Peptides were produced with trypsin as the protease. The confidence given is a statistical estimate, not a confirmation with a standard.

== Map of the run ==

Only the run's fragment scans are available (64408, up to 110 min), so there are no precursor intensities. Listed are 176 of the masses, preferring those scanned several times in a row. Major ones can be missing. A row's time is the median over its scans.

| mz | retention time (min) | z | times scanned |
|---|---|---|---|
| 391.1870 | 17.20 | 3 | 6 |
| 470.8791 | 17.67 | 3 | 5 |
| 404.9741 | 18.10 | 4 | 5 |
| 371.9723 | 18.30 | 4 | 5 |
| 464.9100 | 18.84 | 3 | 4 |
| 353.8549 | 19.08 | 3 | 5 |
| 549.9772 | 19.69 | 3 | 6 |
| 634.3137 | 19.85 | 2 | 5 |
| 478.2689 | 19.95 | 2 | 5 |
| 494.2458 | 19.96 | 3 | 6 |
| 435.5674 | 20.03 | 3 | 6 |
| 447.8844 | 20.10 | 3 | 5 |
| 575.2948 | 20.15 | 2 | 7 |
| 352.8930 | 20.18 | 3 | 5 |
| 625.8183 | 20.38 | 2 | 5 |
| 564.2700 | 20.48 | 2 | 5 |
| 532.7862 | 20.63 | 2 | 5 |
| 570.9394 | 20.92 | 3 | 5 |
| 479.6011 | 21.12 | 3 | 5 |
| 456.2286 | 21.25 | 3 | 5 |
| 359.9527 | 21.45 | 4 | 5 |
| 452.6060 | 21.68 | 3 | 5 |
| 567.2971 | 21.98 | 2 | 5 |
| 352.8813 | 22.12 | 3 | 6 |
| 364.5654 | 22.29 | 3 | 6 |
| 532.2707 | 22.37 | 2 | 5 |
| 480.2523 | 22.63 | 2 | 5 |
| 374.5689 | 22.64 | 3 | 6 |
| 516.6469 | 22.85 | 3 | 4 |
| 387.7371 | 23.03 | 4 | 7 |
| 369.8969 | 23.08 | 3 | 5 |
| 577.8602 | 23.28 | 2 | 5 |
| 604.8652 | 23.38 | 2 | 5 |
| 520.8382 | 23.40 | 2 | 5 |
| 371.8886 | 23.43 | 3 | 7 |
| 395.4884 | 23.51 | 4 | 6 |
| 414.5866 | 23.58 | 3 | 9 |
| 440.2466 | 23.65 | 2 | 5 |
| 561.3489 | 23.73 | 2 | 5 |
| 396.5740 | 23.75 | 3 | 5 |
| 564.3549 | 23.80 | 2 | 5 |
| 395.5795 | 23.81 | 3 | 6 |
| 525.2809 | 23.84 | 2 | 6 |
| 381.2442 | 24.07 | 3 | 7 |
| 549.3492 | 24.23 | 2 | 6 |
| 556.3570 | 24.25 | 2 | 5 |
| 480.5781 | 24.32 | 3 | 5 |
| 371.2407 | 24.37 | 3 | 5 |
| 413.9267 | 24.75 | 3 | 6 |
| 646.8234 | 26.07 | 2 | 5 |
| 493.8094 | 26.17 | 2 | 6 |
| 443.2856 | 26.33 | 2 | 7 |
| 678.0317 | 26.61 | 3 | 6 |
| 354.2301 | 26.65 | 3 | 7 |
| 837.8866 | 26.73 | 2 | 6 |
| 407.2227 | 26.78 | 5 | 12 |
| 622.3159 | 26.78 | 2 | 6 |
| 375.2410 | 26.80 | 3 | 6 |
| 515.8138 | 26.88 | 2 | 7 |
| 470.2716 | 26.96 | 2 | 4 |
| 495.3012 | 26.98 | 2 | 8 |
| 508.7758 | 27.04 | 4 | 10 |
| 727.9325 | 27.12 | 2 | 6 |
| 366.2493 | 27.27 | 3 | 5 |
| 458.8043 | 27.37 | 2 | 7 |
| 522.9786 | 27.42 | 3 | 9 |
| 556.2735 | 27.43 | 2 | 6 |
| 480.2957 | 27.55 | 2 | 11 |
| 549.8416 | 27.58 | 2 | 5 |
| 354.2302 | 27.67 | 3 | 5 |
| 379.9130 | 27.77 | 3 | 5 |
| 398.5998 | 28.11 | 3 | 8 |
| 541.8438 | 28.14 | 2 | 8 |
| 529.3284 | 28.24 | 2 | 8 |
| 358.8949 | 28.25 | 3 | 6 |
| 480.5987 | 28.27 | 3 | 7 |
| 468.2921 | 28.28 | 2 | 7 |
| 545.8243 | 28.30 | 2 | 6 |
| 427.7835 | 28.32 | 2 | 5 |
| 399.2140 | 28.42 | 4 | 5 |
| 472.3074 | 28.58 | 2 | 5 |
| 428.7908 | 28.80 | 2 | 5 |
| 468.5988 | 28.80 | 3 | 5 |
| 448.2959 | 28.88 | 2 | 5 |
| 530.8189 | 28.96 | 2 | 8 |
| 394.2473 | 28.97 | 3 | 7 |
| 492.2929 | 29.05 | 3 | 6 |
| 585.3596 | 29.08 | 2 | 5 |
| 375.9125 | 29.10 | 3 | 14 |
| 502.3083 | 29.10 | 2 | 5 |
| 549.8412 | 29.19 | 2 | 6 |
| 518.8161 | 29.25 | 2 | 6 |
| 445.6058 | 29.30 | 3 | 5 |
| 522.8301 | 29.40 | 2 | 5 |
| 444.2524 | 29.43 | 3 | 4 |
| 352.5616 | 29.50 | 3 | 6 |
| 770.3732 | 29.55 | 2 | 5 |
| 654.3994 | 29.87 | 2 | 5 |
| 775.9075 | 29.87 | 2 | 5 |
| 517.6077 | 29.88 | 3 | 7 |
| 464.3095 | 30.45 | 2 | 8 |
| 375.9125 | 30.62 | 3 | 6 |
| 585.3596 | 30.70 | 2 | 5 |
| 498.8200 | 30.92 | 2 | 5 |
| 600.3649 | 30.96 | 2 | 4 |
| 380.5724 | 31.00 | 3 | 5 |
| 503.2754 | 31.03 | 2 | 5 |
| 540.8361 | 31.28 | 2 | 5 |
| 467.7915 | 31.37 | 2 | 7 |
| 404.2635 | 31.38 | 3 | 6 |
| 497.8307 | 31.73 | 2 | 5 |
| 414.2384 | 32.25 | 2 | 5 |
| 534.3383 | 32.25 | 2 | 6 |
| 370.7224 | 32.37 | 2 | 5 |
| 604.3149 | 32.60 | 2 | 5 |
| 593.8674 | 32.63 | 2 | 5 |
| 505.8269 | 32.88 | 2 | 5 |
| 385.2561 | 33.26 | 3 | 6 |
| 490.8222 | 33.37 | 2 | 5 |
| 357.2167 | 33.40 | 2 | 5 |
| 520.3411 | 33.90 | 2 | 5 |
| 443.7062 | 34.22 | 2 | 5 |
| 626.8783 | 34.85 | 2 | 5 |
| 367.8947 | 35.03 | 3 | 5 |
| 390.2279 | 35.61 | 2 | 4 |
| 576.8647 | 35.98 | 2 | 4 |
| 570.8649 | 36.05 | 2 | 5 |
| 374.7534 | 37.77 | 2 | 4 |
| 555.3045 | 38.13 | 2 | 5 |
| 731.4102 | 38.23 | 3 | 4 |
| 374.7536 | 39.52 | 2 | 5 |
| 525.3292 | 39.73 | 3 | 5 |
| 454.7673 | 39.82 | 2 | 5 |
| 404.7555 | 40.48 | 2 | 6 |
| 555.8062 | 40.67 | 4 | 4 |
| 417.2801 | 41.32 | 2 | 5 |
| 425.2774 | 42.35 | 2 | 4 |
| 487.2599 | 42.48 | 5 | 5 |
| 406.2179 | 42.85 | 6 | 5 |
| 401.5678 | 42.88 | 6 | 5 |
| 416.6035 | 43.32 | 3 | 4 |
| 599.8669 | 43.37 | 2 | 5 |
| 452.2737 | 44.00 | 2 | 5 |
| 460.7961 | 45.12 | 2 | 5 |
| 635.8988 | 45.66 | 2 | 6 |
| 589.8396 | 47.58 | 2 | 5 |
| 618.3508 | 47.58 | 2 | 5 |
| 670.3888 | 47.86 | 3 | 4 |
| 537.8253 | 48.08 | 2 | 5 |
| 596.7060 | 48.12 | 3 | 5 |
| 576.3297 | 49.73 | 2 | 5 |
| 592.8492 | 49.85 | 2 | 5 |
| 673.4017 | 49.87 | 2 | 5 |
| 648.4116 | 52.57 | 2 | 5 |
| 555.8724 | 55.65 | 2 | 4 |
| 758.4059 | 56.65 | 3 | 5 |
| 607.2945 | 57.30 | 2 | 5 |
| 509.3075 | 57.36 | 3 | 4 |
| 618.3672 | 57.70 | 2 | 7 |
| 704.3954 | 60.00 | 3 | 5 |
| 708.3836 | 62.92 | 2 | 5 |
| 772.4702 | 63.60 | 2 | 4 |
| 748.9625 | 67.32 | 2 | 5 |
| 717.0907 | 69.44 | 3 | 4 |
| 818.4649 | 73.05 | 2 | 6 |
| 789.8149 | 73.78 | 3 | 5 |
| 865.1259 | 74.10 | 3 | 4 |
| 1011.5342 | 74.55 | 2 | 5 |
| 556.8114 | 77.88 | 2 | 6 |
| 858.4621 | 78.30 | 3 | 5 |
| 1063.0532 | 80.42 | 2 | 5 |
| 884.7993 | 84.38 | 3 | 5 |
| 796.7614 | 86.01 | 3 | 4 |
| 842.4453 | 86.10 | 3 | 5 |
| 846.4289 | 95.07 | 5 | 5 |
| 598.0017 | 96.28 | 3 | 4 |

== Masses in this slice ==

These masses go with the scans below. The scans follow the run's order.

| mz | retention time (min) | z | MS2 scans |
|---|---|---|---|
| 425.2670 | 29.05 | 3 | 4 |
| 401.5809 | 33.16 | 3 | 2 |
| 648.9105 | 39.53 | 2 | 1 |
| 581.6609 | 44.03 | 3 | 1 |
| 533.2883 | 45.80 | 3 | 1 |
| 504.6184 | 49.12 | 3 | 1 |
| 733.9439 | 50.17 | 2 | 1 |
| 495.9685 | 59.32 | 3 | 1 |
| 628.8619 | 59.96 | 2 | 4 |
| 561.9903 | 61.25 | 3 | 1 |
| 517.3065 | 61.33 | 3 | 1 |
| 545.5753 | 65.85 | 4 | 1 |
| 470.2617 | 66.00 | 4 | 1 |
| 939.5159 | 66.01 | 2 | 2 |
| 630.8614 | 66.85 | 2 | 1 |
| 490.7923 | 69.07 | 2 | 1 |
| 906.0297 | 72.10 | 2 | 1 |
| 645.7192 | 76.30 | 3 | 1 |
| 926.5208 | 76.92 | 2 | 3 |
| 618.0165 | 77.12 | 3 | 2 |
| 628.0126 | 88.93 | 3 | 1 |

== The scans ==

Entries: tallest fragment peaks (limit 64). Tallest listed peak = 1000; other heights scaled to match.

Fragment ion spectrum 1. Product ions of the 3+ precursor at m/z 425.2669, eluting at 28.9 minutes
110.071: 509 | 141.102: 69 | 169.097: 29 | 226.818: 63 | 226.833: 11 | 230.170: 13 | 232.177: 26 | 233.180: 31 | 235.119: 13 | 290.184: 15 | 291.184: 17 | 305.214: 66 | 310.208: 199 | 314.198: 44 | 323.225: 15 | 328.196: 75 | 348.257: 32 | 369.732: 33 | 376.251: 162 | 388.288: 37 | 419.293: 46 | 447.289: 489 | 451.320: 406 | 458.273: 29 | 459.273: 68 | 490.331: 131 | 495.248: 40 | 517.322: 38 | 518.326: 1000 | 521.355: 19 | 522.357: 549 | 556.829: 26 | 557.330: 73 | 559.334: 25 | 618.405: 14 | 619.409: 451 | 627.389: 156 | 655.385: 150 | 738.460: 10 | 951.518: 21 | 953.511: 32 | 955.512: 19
Best candidate: (+304.21)-AAAHPAK(+304.21)
How sure: confident, 99%
Peak assignments: 518.326 b3, 522.357 y2, 110.071 imm. H, 447.289 b2, 619.409 y3, 451.320 y1, 310.208 y3^2+, 376.251 b1, 627.389 a4, 655.385 b4, 490.331 a3, 328.196 b4^2+, 141.102 int PA-CO, 305.214 tag ion, 419.293 a2, 348.257 a1, 169.097 int PA, 235.119 int HP, 738.460 y4-H2O

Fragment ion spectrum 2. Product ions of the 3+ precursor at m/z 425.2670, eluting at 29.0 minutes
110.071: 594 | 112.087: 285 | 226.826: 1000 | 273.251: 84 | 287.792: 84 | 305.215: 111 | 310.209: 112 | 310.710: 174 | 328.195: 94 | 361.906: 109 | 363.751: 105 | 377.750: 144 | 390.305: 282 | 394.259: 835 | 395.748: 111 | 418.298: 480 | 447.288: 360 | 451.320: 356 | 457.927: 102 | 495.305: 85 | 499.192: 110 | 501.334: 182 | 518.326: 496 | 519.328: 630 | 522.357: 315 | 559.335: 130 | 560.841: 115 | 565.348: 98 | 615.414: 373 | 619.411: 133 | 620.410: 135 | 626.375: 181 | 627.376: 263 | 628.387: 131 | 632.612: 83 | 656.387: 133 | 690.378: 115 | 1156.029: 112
Same precursor as scan 1 and at about the same time. Shared peaks include scan 1's b2, b3, b4^2+, y1, y2, y3 and y3^2+.
Best candidate: (+304.21)-AAAHPAK(+304.21)
How sure: confident, 99%
Peak assignments: 110.071 imm. H, 518.326 b3, 447.288 b2, 451.320 y1, 522.357 y2, 619.411 y3, 310.209 y3^2+, 305.215 tag ion, 328.195 b4^2+

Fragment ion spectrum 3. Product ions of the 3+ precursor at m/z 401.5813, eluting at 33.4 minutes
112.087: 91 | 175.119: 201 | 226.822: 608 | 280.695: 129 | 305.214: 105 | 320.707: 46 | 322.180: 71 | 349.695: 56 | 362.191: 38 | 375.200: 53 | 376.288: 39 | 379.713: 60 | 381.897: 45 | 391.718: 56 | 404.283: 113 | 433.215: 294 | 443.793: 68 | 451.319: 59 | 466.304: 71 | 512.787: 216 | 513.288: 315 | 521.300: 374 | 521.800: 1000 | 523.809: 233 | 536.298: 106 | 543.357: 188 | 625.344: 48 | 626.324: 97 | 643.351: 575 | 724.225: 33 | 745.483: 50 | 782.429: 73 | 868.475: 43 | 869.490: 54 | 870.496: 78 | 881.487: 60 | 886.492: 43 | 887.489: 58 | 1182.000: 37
Best candidate: (+304.21)-VRPLGSNR
How sure: likely, 75%
Also possible: other [unlikely, 25%]
Peak assignments: 643.351 y6, 433.215 y4, 175.119 y1, 543.357 b2-NH3, 280.695 b2^2+, 404.283 b1, 305.214 tag ion, 626.324 y6-NH3, 112.087 imm. R-NH3, 782.429 y7-NH3, 322.180 y6^2+, 391.718 y7-NH3^2+, 625.344 y6-H2O, 320.707 b3-NH3^2+, 376.288 a1

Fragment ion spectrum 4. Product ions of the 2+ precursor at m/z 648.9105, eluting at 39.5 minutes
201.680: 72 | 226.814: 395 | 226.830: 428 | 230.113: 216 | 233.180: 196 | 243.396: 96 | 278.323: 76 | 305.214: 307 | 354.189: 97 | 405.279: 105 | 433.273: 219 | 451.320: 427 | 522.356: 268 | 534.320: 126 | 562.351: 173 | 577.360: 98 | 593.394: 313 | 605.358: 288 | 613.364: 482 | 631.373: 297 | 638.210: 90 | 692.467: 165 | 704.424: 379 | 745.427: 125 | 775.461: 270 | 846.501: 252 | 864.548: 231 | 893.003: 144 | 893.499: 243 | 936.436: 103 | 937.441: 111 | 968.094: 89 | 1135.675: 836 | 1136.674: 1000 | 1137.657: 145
Best candidate: (+304.21)-QTAVAAK(+304.21)
How sure: confident, 99%
Peak assignments: 451.320 y1, 704.424 b4, 593.394 y3, 305.214 tag ion, 605.358 b3, 775.461 b5, 522.356 y2, 846.501 b6, 864.548 y6, 433.273 b1, 692.467 y4, 534.320 b2, 405.279 a1, 577.360 a3

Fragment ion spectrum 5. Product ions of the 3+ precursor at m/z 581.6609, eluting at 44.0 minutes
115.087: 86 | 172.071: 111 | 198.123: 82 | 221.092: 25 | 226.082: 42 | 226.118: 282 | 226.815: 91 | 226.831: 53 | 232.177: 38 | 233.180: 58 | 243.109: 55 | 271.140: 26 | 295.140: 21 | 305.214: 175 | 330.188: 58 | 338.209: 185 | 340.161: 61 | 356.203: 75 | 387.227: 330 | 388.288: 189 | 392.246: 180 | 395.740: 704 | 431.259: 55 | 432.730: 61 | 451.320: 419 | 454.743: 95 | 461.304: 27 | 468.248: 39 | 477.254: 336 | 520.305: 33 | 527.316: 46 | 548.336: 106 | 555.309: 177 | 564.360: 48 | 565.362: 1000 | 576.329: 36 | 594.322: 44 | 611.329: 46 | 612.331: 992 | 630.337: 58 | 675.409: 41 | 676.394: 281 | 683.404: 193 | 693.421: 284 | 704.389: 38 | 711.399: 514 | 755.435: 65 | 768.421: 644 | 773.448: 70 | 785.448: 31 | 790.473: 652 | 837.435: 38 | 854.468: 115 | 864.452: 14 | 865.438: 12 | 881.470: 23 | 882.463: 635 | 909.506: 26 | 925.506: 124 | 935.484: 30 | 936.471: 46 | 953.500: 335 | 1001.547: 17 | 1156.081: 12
Best candidate: (+304.21)-SYGVGNAPQNK(+304.21)
How sure: confident, 99%
Peak assignments: 565.362 y2, 612.331 b3, 395.740 y4^2+, 790.473 y4, 768.421 b5, 882.463 b6, 711.399 b4, 451.320 y1, 953.500 b7, 387.227 y4-NH3^2+, 693.421 y3, 226.118 int PQ, 676.394 y3-NH3, 683.404 a4, 392.246 b1, 555.309 b2, 305.214 tag ion, 925.506 a7, 854.468 a6, 172.071 int GN, 548.336 y2-NH3, 198.123 int PQ-CO, 773.448 y4-NH3, 340.161 int PQN, 243.109 int QN, 431.259 y5^2+, 527.316 a2, 936.471 b7-NH3, 594.322 b3-H2O, 675.409 y3-H2O, 935.484 b7-H2O, 271.140 int VGN, 221.092 int YG, 864.452 b6-H2O, 865.438 b6-NH3

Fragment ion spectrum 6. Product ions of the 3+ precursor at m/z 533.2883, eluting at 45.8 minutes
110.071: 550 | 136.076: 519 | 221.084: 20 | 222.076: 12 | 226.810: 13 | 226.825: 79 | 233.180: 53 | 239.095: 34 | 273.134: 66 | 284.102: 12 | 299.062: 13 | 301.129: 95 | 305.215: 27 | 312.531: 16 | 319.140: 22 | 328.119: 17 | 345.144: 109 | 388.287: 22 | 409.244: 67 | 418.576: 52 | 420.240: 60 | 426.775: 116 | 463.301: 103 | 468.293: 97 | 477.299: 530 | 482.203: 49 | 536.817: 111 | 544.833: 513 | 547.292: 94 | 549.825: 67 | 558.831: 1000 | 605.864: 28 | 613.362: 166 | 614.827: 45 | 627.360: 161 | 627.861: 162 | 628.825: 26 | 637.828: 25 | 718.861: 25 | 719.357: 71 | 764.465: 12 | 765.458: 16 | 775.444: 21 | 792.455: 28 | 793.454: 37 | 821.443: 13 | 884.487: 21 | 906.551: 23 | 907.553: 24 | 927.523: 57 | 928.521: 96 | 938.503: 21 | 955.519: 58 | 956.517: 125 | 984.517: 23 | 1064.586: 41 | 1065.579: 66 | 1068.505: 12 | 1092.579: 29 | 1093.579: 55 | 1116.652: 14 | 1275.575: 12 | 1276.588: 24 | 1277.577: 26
Best candidate: (+304.21)-DK(+304.21)TYHYY
How sure: probable, 90%
Peak assignments: 558.831 b4^2+, 110.071 imm. H, 477.299 b3^2+, 136.076 imm. Y, 627.861 b5^2+ iso1, 627.360 b5^2+, 426.775 b2^2+, 345.144 y2, 468.293 b3-H2O^2+, 301.129 int YH, 549.825 b4-H2O^2+, 273.134 int YH-CO, 420.240 b1, 482.203 y3, 305.215 tag ion, 1116.652 b4

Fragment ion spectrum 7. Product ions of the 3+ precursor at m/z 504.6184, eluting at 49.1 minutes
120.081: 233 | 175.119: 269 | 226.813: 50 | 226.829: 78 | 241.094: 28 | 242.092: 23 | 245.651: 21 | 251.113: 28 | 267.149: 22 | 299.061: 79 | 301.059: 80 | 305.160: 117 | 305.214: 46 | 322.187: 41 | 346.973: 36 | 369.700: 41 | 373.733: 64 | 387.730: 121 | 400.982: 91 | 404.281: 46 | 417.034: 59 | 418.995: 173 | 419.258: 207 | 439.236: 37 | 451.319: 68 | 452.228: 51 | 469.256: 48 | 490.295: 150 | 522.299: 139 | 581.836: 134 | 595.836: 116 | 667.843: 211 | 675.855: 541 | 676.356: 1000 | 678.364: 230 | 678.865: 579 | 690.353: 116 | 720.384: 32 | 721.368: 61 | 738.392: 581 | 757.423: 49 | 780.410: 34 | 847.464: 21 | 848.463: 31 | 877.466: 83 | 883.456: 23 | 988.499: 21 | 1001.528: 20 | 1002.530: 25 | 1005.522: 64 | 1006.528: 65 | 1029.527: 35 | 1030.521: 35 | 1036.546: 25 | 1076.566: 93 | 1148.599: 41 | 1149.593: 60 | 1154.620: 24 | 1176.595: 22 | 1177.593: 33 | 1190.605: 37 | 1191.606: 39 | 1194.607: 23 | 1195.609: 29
Best candidate: (+304.21)-NAQRPTAFFR
How sure: confident, 99%
Peak assignments: 738.392 y6, 175.119 y1, 120.081 imm. F, 419.258 b1, 490.295 b2, 522.299 b7^2+, 387.730 b4^2+, 305.160 y2-NH3, 595.836 b8^2+, 1076.566 y9-NH3, 877.466 y7-NH3, 1006.528 y8-NH3 iso1, 1005.522 y8-NH3, 721.368 y6-NH3, 452.228 y3-NH3, 757.423 b4-NH3, 469.256 y3, 305.214 tag ion, 369.700 y6^2+, 322.187 y2, 439.236 y7-NH3^2+, 720.384 y6-H2O

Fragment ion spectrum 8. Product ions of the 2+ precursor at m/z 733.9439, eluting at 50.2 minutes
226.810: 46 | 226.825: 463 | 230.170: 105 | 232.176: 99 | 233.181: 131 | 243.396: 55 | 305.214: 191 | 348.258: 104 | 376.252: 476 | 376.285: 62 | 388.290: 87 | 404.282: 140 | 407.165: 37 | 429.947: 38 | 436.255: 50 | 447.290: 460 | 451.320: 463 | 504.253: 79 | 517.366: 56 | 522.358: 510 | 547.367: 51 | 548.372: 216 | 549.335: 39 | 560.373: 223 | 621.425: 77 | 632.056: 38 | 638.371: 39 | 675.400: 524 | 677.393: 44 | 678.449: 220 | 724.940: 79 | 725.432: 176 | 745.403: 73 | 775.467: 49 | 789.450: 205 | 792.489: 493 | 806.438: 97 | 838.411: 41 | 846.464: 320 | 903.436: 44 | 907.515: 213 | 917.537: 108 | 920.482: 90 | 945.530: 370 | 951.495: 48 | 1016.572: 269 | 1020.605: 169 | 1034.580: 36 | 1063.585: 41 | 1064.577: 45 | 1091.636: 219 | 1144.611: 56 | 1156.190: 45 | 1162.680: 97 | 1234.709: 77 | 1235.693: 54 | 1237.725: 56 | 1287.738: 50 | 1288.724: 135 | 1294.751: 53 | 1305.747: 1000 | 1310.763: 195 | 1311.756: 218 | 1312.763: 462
Best candidate: (+304.21)-AALDNGVAK(+304.21)
How sure: confident, 99%
Peak assignments: 675.400 b4, 522.358 y2, 792.489 y5, 376.252 b1, 451.320 y1, 447.290 b2, 945.530 b7, 846.464 b6, 1016.572 b8, 560.373 b3, 678.449 y4, 1091.636 y8, 907.515 y6, 789.450 b5, 305.214 tag ion, 725.432 prec-NH3^2+, 1020.605 y7, 917.537 a7, 348.258 a1, 724.940 prec-H2O^2+, 621.425 y3, 775.467 y5-NH3
Probable second peptide in the scan: (+304.21)-VIC(+57.02)ENPK(+304.21), 2+, precursor 734.43. Ions: 517.366 b2, 548.372 y2, 677.393 b3, 806.438 b4, 920.482 b5, 951.495 y5, 1064.577 y6

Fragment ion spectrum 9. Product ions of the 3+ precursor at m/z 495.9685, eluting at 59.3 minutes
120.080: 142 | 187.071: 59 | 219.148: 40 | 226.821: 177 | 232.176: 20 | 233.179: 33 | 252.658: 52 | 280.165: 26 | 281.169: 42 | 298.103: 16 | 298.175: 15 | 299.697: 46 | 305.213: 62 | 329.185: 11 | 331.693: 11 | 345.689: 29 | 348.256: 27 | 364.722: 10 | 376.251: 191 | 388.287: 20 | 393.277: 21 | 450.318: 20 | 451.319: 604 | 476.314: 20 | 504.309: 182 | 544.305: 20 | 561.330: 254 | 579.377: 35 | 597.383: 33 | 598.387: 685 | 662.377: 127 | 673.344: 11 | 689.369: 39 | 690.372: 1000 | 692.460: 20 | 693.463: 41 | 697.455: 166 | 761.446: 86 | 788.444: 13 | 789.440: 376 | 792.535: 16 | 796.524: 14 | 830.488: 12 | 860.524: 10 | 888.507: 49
Best candidate: (+304.21)-AQGEVVFK(+304.21)
How sure: confident, 99%
Peak assignments: 690.372 b4, 598.387 y2, 451.319 y1, 789.440 b5, 561.330 b3, 376.251 b1, 504.309 b2, 697.455 y3, 120.080 imm. F, 662.377 a4, 761.446 a5, 305.213 tag ion, 187.071 int GE, 888.507 b6, 299.697 y2^2+, 348.256 a1, 544.305 b3-NH3, 476.314 a2, 796.524 y4, 673.344 b4-NH3

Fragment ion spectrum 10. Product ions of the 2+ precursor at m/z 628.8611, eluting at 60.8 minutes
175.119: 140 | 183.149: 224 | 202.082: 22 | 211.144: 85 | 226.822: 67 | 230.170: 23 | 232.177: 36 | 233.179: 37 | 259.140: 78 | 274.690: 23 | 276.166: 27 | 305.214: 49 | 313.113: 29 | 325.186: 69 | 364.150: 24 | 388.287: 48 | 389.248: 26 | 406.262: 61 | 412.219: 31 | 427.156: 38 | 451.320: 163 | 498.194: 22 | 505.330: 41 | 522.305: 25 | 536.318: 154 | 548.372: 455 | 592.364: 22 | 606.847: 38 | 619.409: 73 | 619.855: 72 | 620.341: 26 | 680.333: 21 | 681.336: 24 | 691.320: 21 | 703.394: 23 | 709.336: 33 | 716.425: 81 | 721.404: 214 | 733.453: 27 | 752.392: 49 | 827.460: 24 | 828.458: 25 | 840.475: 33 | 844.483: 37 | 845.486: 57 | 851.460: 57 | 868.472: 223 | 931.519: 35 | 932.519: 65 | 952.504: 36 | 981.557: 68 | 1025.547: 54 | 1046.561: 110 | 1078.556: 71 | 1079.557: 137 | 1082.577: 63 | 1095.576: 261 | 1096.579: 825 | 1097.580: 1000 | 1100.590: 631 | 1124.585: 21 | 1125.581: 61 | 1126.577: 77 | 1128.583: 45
Best candidate: (+304.21)-TVSEFITR
How sure: confident, 99%
Peak assignments: 868.472 b5, 721.404 b4, 536.318 y4, 175.119 y1, 259.140 y2-NH3, 619.855 prec-H2O^2+, 981.557 b6, 406.262 b1, 851.460 y7, 305.214 tag ion, 752.392 y6, 505.330 b2, 840.475 a5, 276.166 y2, 389.248 y3, 703.394 b4-H2O, 592.364 b3

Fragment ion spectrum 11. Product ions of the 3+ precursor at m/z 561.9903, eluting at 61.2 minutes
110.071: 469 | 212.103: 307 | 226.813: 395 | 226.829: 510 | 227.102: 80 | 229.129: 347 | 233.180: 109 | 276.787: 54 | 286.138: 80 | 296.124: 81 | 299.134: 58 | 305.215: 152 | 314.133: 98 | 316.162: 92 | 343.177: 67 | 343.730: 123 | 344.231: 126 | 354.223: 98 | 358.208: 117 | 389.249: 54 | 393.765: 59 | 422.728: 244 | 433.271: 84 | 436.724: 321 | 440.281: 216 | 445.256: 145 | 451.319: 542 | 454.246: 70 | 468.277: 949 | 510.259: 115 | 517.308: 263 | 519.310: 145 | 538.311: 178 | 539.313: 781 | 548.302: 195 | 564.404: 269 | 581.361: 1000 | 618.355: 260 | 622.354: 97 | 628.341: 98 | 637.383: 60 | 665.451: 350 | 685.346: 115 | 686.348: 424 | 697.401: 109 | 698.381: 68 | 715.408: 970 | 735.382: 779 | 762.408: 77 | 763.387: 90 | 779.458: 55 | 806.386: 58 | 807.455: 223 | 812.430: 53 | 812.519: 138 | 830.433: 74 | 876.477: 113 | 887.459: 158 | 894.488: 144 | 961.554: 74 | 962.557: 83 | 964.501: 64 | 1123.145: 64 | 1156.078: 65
Best candidate: (+304.21)-VDTDHFTLK(+304.21)
How sure: probable, 95%
Peak assignments: 735.382 b4, 451.319 y1, 110.071 imm. H, 665.451 y3, 436.724 b5^2+, 564.404 y2, 305.215 tag ion, 519.310 b2, 812.519 y4, 510.259 b6^2+
Probable second peptide in the scan: (+304.21)-YAM(+15.99)IGDPTGALTR, 3+, precursor 562.63. Ions: 389.249 y3, 517.308 y5, 539.313 b2, 618.355 y6, 686.348 b3, 715.408 y7, 830.433 y8, 887.459 y9

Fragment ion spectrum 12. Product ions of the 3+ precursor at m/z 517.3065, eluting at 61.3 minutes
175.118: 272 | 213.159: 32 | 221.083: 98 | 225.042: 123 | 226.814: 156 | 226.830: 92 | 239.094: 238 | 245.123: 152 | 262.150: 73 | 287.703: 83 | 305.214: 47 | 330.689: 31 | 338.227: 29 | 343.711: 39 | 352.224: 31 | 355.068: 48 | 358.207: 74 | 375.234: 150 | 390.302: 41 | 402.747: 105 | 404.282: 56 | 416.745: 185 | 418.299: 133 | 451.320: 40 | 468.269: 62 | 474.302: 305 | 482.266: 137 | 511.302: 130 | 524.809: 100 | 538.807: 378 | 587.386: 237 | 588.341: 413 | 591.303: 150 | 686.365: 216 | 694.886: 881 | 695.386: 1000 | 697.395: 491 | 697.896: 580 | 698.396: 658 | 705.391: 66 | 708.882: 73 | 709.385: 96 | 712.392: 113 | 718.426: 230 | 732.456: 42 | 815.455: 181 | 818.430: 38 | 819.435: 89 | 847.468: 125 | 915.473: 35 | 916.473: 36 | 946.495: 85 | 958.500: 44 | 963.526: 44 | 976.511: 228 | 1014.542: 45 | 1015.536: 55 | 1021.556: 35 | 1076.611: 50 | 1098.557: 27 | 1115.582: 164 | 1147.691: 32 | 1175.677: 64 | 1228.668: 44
Best candidate: (+304.21)-IREEMIVISR
How sure: confident, 99%
Peak assignments: 588.341 b7^2+, 538.807 b6^2+, 474.302 y4, 175.118 y1, 587.386 y5, 718.426 y6, 976.511 y8, 416.745 b4^2+, 815.455 b4-NH3, 1115.582 y9-NH3, 245.123 y2-NH3, 375.234 y3, 482.266 b5^2+, 418.299 b1, 511.302 prec-H2O^3+, 847.468 y7, 946.495 b5-NH3, 287.703 b2^2+, 358.207 y3-NH3, 262.150 y2, 1175.677 b7, 1076.611 b6, 305.214 tag ion, 963.526 b5, 958.500 y8-H2O, 390.302 a1, 343.711 b3-NH3^2+, 213.159 int IV, 352.224 b3^2+

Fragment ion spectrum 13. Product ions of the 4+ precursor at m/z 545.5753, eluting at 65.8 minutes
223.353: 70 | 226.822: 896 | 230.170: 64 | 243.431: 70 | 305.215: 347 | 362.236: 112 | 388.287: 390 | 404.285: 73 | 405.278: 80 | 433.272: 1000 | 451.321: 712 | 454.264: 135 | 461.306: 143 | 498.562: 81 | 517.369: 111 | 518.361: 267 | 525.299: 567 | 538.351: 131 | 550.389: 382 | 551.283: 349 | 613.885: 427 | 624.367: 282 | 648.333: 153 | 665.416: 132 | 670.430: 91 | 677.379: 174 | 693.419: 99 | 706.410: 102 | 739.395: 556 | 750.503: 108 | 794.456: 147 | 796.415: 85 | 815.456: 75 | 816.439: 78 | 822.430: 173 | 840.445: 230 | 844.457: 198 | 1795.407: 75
Best candidate: (+304.21)-GYVDTLK(+304.21)EDVK(+304.21)
How sure: confident, 99%
Peak assignments: 451.321 y1, 525.299 b2, 739.395 b4, 613.885 y5^2+, 550.389 y2, 305.215 tag ion, 624.367 b3, 840.445 b5, 677.379 int K(+304.21)ED, 822.430 b5-H2O, 794.456 y4, 665.416 y3, 362.236 b1, 693.419 b7^2+, 670.430 y6^2+, 815.456 b9^2+

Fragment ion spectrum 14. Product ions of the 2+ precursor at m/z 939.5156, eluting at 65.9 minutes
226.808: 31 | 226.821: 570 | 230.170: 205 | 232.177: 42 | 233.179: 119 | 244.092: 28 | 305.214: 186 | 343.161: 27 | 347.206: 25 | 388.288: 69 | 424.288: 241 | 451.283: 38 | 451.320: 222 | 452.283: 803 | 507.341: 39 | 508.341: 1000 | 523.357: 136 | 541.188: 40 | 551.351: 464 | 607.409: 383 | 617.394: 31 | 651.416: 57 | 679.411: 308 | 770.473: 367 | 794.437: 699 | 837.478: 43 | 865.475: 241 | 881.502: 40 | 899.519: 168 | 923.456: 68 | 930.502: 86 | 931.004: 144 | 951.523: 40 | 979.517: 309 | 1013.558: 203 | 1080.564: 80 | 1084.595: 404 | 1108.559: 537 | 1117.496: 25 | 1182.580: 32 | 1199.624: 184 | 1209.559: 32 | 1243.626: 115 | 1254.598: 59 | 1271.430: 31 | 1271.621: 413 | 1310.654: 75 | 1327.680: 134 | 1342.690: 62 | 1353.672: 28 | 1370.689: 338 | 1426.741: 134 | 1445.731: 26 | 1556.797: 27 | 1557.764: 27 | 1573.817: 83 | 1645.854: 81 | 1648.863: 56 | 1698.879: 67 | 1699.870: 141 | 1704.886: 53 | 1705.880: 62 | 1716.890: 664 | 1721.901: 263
Best candidate: (+304.21)-FVQDANEYVGK(+304.21)
How sure: confident, 99%
Peak assignments: 508.341 y2, 452.283 b1, 794.437 b4, 1108.559 b7, 551.351 b2, 1271.621 b8, 1084.595 y7, 607.409 y3, 770.473 y4, 1370.689 b9, 979.517 b6, 679.411 b3, 424.288 a1, 865.475 b5, 451.320 y1, 1013.558 y6, 305.214 tag ion, 1199.624 y8, 899.519 y5, 931.004 prec-NH3^2+, 523.357 a2, 1426.741 y10, 1327.680 y9, 1243.626 a8, 1080.564 a7, 1310.654 y9-NH3, 1342.690 a9, 1254.598 b8-NH3, 651.416 a3, 837.478 a5, 881.502 y5-H2O, 951.523 a6, 244.092 int QD, 1353.672 b9-NH3, 343.161 int VQD

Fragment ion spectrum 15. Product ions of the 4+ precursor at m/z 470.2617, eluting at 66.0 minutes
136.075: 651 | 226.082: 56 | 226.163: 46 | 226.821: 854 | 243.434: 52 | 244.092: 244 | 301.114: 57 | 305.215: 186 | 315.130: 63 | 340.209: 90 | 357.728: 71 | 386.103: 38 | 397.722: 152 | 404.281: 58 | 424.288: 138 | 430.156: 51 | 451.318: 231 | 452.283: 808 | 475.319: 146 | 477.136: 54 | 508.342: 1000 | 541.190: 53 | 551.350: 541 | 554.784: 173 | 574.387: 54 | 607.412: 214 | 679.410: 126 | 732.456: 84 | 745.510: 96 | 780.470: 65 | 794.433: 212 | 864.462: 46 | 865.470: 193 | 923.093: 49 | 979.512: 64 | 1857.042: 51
The same neutral mass as scan 14, at another charge and at about the same time. Shared peaks include that scan's b2, b3, b4, b5, b6, y1, y2 and y3.
Best candidate: (+304.21)-FVQDANEYVGK(+304.21)
How sure: confident, 99%
Peak assignments: 508.342 y2, 452.283 b1, 136.075 imm. Y, 551.350 b2, 244.092 int QD, 451.318 y1, 607.412 y3, 794.433 b4, 865.470 b5, 305.215 tag ion, 424.288 a1, 679.410 b3, 979.512 b6, 315.130 int QDA, 301.114 int DAN, 430.156 int DANE, 226.163 y1^2+

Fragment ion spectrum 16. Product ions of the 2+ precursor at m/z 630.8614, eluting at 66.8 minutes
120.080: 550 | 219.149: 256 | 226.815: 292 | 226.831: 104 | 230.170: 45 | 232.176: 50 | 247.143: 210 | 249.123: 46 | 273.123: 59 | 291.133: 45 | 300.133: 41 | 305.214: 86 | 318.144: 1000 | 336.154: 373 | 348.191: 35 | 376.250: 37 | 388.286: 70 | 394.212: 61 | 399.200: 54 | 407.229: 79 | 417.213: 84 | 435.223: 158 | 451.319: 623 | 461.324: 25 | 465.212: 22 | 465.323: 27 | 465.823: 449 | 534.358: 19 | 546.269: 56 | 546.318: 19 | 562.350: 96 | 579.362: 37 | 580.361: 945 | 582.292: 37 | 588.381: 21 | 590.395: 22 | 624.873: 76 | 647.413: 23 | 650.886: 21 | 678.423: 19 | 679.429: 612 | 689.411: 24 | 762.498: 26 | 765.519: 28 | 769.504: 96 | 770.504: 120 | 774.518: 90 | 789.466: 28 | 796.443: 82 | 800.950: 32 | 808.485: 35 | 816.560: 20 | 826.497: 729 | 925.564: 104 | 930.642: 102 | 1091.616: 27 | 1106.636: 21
Best candidate: STFVFVEK(+304.21)
How sure: confident, 99%
Peak assignments: 318.144 b3-H2O, 580.361 y2, 826.497 y4, 451.319 y1, 679.429 y3, 120.080 imm. F, 336.154 b3, 219.149 int FV-CO, 247.143 int FV, 435.223 b4, 925.564 y5, 562.350 y2-H2O, 305.214 tag ion, 417.213 b4-H2O, 407.229 a4, 394.212 int FVF, 249.123 int TF, 582.292 b5, 808.485 y4-H2O, 348.191 int TFV

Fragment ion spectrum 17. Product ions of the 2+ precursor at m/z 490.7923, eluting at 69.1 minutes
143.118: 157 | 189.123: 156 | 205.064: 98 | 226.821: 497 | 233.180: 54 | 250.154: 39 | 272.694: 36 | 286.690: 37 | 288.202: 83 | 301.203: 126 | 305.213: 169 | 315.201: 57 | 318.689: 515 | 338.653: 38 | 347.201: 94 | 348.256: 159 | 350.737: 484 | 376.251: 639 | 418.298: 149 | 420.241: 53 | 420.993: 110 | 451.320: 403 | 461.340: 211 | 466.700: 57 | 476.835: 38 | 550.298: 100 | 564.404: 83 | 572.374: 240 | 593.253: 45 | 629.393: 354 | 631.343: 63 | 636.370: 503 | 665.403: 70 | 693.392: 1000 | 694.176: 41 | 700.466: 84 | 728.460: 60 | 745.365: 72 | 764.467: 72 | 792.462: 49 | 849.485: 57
Best candidate: (+304.21)-AIM(+15.99)GVGL
How sure: possible, 50%
Also possible: (+304.21)-AIM(+15.99)GVGI [possible, 50%]
Leucine and isoleucine cannot be told apart here.
Peak assignments for the first candidate: 693.392 b4, 376.251 b1, 636.370 b3, 629.393 b4-CH4SO, 572.374 b3-CH4SO, 461.340 a2, 305.213 tag ion, 348.256 a1, 189.123 y2, 764.467 a5, 728.460 b5-CH4SO, 849.485 b6, 792.462 b5

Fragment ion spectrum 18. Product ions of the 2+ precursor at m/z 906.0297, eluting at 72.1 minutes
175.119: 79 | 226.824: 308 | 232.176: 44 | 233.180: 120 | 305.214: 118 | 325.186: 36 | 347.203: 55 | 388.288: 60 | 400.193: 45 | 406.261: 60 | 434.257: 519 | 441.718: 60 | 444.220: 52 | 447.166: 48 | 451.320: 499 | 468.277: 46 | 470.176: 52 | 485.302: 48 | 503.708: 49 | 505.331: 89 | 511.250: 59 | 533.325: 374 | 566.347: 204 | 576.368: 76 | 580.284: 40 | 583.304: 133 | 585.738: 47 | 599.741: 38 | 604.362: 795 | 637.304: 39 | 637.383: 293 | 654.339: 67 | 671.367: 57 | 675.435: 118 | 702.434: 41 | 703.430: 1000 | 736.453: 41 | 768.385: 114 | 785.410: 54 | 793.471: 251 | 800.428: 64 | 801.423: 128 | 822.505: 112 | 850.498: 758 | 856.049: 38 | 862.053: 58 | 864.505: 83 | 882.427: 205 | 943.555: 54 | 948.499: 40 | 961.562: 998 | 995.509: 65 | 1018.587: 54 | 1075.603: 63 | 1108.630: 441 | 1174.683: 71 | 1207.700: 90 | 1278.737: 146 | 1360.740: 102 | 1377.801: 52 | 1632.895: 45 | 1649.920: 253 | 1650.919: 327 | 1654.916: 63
Best candidate: (+304.21)-EVAVFPAGVADK(+304.21)
How sure: confident, 99%
Peak assignments: 703.430 b4, 961.562 y7, 604.362 b3, 850.498 b5, 434.257 b1, 451.320 y1, 1108.630 y8, 533.325 b2, 637.383 y3, 793.471 y5, 566.347 y2, 1278.737 y10, 675.435 a4, 305.214 tag ion, 822.505 a5, 1360.740 b11, 1207.700 y9, 505.331 a2, 864.505 y6, 576.368 a3, 1174.683 b9, 1075.603 b8, 406.261 a1, 511.250 int PAGVAD, 1018.587 b7, 943.555 y7-H2O, 1377.801 y11, 736.453 y4, 325.186 int PAGV

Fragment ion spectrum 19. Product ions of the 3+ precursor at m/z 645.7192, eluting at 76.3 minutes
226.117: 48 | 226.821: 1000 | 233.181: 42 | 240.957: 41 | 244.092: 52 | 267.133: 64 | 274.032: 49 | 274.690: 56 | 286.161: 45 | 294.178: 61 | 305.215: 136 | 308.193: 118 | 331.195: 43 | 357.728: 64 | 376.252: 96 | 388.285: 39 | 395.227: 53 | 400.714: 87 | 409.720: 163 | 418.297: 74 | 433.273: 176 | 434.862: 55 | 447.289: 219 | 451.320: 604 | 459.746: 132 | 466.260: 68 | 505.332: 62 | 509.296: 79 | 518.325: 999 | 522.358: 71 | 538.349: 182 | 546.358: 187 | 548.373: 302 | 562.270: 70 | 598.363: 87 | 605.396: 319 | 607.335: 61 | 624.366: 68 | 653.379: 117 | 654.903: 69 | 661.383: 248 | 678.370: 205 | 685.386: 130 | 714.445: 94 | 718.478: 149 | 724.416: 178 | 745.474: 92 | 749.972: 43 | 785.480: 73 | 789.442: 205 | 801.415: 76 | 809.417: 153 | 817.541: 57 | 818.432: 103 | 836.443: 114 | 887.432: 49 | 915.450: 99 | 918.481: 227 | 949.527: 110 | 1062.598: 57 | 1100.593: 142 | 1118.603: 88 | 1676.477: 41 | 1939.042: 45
Best candidate: (+304.21)-QIDQELSVLGPK(+304.21)
How sure: confident, 99%
Peak assignments: 451.320 y1, 605.396 y3, 548.373 y2, 661.383 b3, 918.481 b5, 789.442 b4, 546.358 b2, 433.273 b1, 718.478 y4, 1100.593 b7-H2O, 305.215 tag ion, 1118.603 b7, 817.541 y5, 274.690 y2^2+

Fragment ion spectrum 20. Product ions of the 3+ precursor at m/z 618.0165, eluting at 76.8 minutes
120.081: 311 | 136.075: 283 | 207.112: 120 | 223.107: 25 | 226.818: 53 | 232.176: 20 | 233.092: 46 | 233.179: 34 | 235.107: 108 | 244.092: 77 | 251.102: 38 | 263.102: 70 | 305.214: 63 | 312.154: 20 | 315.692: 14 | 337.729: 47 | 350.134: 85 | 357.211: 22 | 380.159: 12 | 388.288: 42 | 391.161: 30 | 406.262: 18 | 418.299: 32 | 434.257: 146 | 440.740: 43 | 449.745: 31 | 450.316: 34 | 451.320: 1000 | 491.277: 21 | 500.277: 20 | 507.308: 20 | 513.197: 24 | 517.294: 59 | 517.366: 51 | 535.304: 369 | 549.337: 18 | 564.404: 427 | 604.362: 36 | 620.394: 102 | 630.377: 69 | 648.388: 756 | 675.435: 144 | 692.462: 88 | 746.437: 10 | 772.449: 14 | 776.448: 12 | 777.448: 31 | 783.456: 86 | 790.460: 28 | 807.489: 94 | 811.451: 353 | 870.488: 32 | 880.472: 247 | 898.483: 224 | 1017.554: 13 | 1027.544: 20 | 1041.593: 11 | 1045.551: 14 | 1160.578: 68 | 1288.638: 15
Best candidate: (+304.21)-ETLYSFDQLK(+304.21)
How sure: confident, 99%
Peak assignments: 451.320 y1, 648.388 b3, 564.404 y2, 535.304 b2, 811.451 b4, 120.081 imm. F, 136.075 imm. Y, 880.472 b5-H2O, 898.483 b5, 434.257 b1, 675.435 y3-NH3, 207.112 int SF-CO, 235.107 int SF, 620.394 a3, 807.489 y4, 692.462 y3, 783.456 a4, 350.134 int SFD, 244.092 int DQ, 263.102 int FD, 630.377 b3-H2O, 1160.578 b7, 305.214 tag ion, 517.294 b2-H2O, 233.092 int YS-H2O, 251.102 int YS, 870.488 a5, 391.161 int FDQ, 790.460 y4-NH3, 223.107 int YS-CO, 513.197 int YSFD, 1027.544 b6-H2O, 507.308 a2, 406.262 a1, 1288.638 b8, 1045.551 b6, 1017.554 a6, 1041.593 y6

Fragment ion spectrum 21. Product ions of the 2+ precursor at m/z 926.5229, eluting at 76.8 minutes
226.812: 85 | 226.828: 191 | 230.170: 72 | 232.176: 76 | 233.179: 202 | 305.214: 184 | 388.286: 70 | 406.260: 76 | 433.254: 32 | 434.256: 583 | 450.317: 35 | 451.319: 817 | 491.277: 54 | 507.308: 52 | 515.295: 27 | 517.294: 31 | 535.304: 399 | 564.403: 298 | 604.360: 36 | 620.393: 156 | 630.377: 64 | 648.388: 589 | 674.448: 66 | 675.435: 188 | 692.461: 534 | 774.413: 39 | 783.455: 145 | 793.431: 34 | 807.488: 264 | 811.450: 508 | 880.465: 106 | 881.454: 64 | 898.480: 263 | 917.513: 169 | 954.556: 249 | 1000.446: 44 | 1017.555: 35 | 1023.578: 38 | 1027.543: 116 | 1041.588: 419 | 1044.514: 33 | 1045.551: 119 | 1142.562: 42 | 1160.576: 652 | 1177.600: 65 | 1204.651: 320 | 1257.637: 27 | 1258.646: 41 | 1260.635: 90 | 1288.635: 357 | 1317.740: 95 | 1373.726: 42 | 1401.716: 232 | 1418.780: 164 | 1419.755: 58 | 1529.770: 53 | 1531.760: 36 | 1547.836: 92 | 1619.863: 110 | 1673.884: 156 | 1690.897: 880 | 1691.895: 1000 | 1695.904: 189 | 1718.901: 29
The same neutral mass as scan 20, at another charge and at about the same time. The peaks in common include scan 20's b6, b7, b8, y1, y2, y3, y4 and y6.
Best candidate: (+304.21)-ETLYSFDQLK(+304.21)
How sure: confident, 99%
Peak assignments: 451.319 y1, 1160.576 b7, 648.388 b3, 434.256 b1, 692.461 y3, 811.450 b4, 1041.588 y6, 535.304 b2, 1288.635 b8, 1204.651 y7, 564.403 y2, 807.488 y4, 898.480 b5, 954.556 y5, 1401.716 b9, 675.435 y3-NH3, 305.214 tag ion, 917.513 prec-H2O^2+, 1418.780 y9, 620.393 a3, 783.455 a4, 1045.551 b6, 1027.543 b6-H2O, 880.465 b5-H2O, 1317.740 y8, 1260.635 a8, 406.260 a1, 674.448 y3-H2O, 630.377 b3-H2O, 507.308 a2, 1373.726 a9, 1142.562 b7-H2O, 1023.578 y6-H2O, 1017.555 a6, 517.294 b2-H2O

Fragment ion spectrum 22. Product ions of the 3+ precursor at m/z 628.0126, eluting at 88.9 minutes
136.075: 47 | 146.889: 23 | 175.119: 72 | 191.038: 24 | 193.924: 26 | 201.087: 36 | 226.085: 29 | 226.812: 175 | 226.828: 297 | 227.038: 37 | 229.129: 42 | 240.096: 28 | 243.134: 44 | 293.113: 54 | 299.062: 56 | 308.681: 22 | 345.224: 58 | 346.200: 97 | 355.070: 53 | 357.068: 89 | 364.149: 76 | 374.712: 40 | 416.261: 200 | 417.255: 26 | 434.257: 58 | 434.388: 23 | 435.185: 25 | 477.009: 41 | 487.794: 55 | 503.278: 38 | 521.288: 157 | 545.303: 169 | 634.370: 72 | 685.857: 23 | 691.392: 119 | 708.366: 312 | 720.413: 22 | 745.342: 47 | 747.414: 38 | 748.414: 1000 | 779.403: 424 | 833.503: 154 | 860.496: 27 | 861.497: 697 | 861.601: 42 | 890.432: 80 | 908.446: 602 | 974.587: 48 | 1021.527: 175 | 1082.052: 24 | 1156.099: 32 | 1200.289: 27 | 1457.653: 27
Best candidate: (+304.21)-Q(+0.98)SLGGLIEAYEAVAR
How sure: confident, 99%
Peak assignments: 748.414 b5, 861.497 b6, 908.446 y8, 779.403 y7, 708.366 y6, 416.261 y4, 1021.527 y9, 545.303 y5, 521.288 b2, 833.503 a6, 691.392 b4, 890.432 y8-H2O, 364.149 int EAY, 634.370 b3, 175.119 y1, 434.257 b1, 345.224 y3, 293.113 int YE, 974.587 b7, 136.075 imm. Y, 243.134 int IE, 229.129 y2-NH3, 503.278 b2-H2O, 201.087 int EA, 435.185 int AYEA

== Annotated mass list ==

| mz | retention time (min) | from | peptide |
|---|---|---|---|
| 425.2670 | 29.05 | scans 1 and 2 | (+304.21)-AAAHPAK(+304.21) |
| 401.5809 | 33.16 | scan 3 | (+304.21)-VRPLGSNR (uncertain) |
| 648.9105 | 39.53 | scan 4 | (+304.21)-QTAVAAK(+304.21) |
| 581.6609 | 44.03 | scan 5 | (+304.21)-SYGVGNAPQNK(+304.21) |
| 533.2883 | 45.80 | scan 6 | (+304.21)-DK(+304.21)TYHYY |
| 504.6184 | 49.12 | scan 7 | (+304.21)-NAQRPTAFFR |
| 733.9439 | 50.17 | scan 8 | (+304.21)-AALDNGVAK(+304.21) |
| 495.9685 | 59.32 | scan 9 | (+304.21)-AQGEVVFK(+304.21) |
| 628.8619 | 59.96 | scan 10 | (+304.21)-TVSEFITR |
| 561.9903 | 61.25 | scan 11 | (+304.21)-VDTDHFTLK(+304.21) |
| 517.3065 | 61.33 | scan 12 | (+304.21)-IREEMIVISR |
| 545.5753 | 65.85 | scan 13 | (+304.21)-GYVDTLK(+304.21)EDVK(+304.21) |
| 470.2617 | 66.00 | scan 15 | (+304.21)-FVQDANEYVGK(+304.21) |
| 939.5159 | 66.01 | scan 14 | (+304.21)-FVQDANEYVGK(+304.21) |
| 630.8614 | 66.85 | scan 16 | STFVFVEK(+304.21) |
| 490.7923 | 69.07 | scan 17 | (+304.21)-AIM(+15.99)GVGL (I or L uncertain) |
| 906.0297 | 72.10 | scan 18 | (+304.21)-EVAVFPAGVADK(+304.21) |
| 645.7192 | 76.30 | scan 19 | (+304.21)-QIDQELSVLGPK(+304.21) |
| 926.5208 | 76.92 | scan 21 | (+304.21)-ETLYSFDQLK(+304.21) |
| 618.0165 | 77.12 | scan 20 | (+304.21)-ETLYSFDQLK(+304.21) |
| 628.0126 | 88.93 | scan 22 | (+304.21)-Q(+0.98)SLGGLIEAYEAVAR |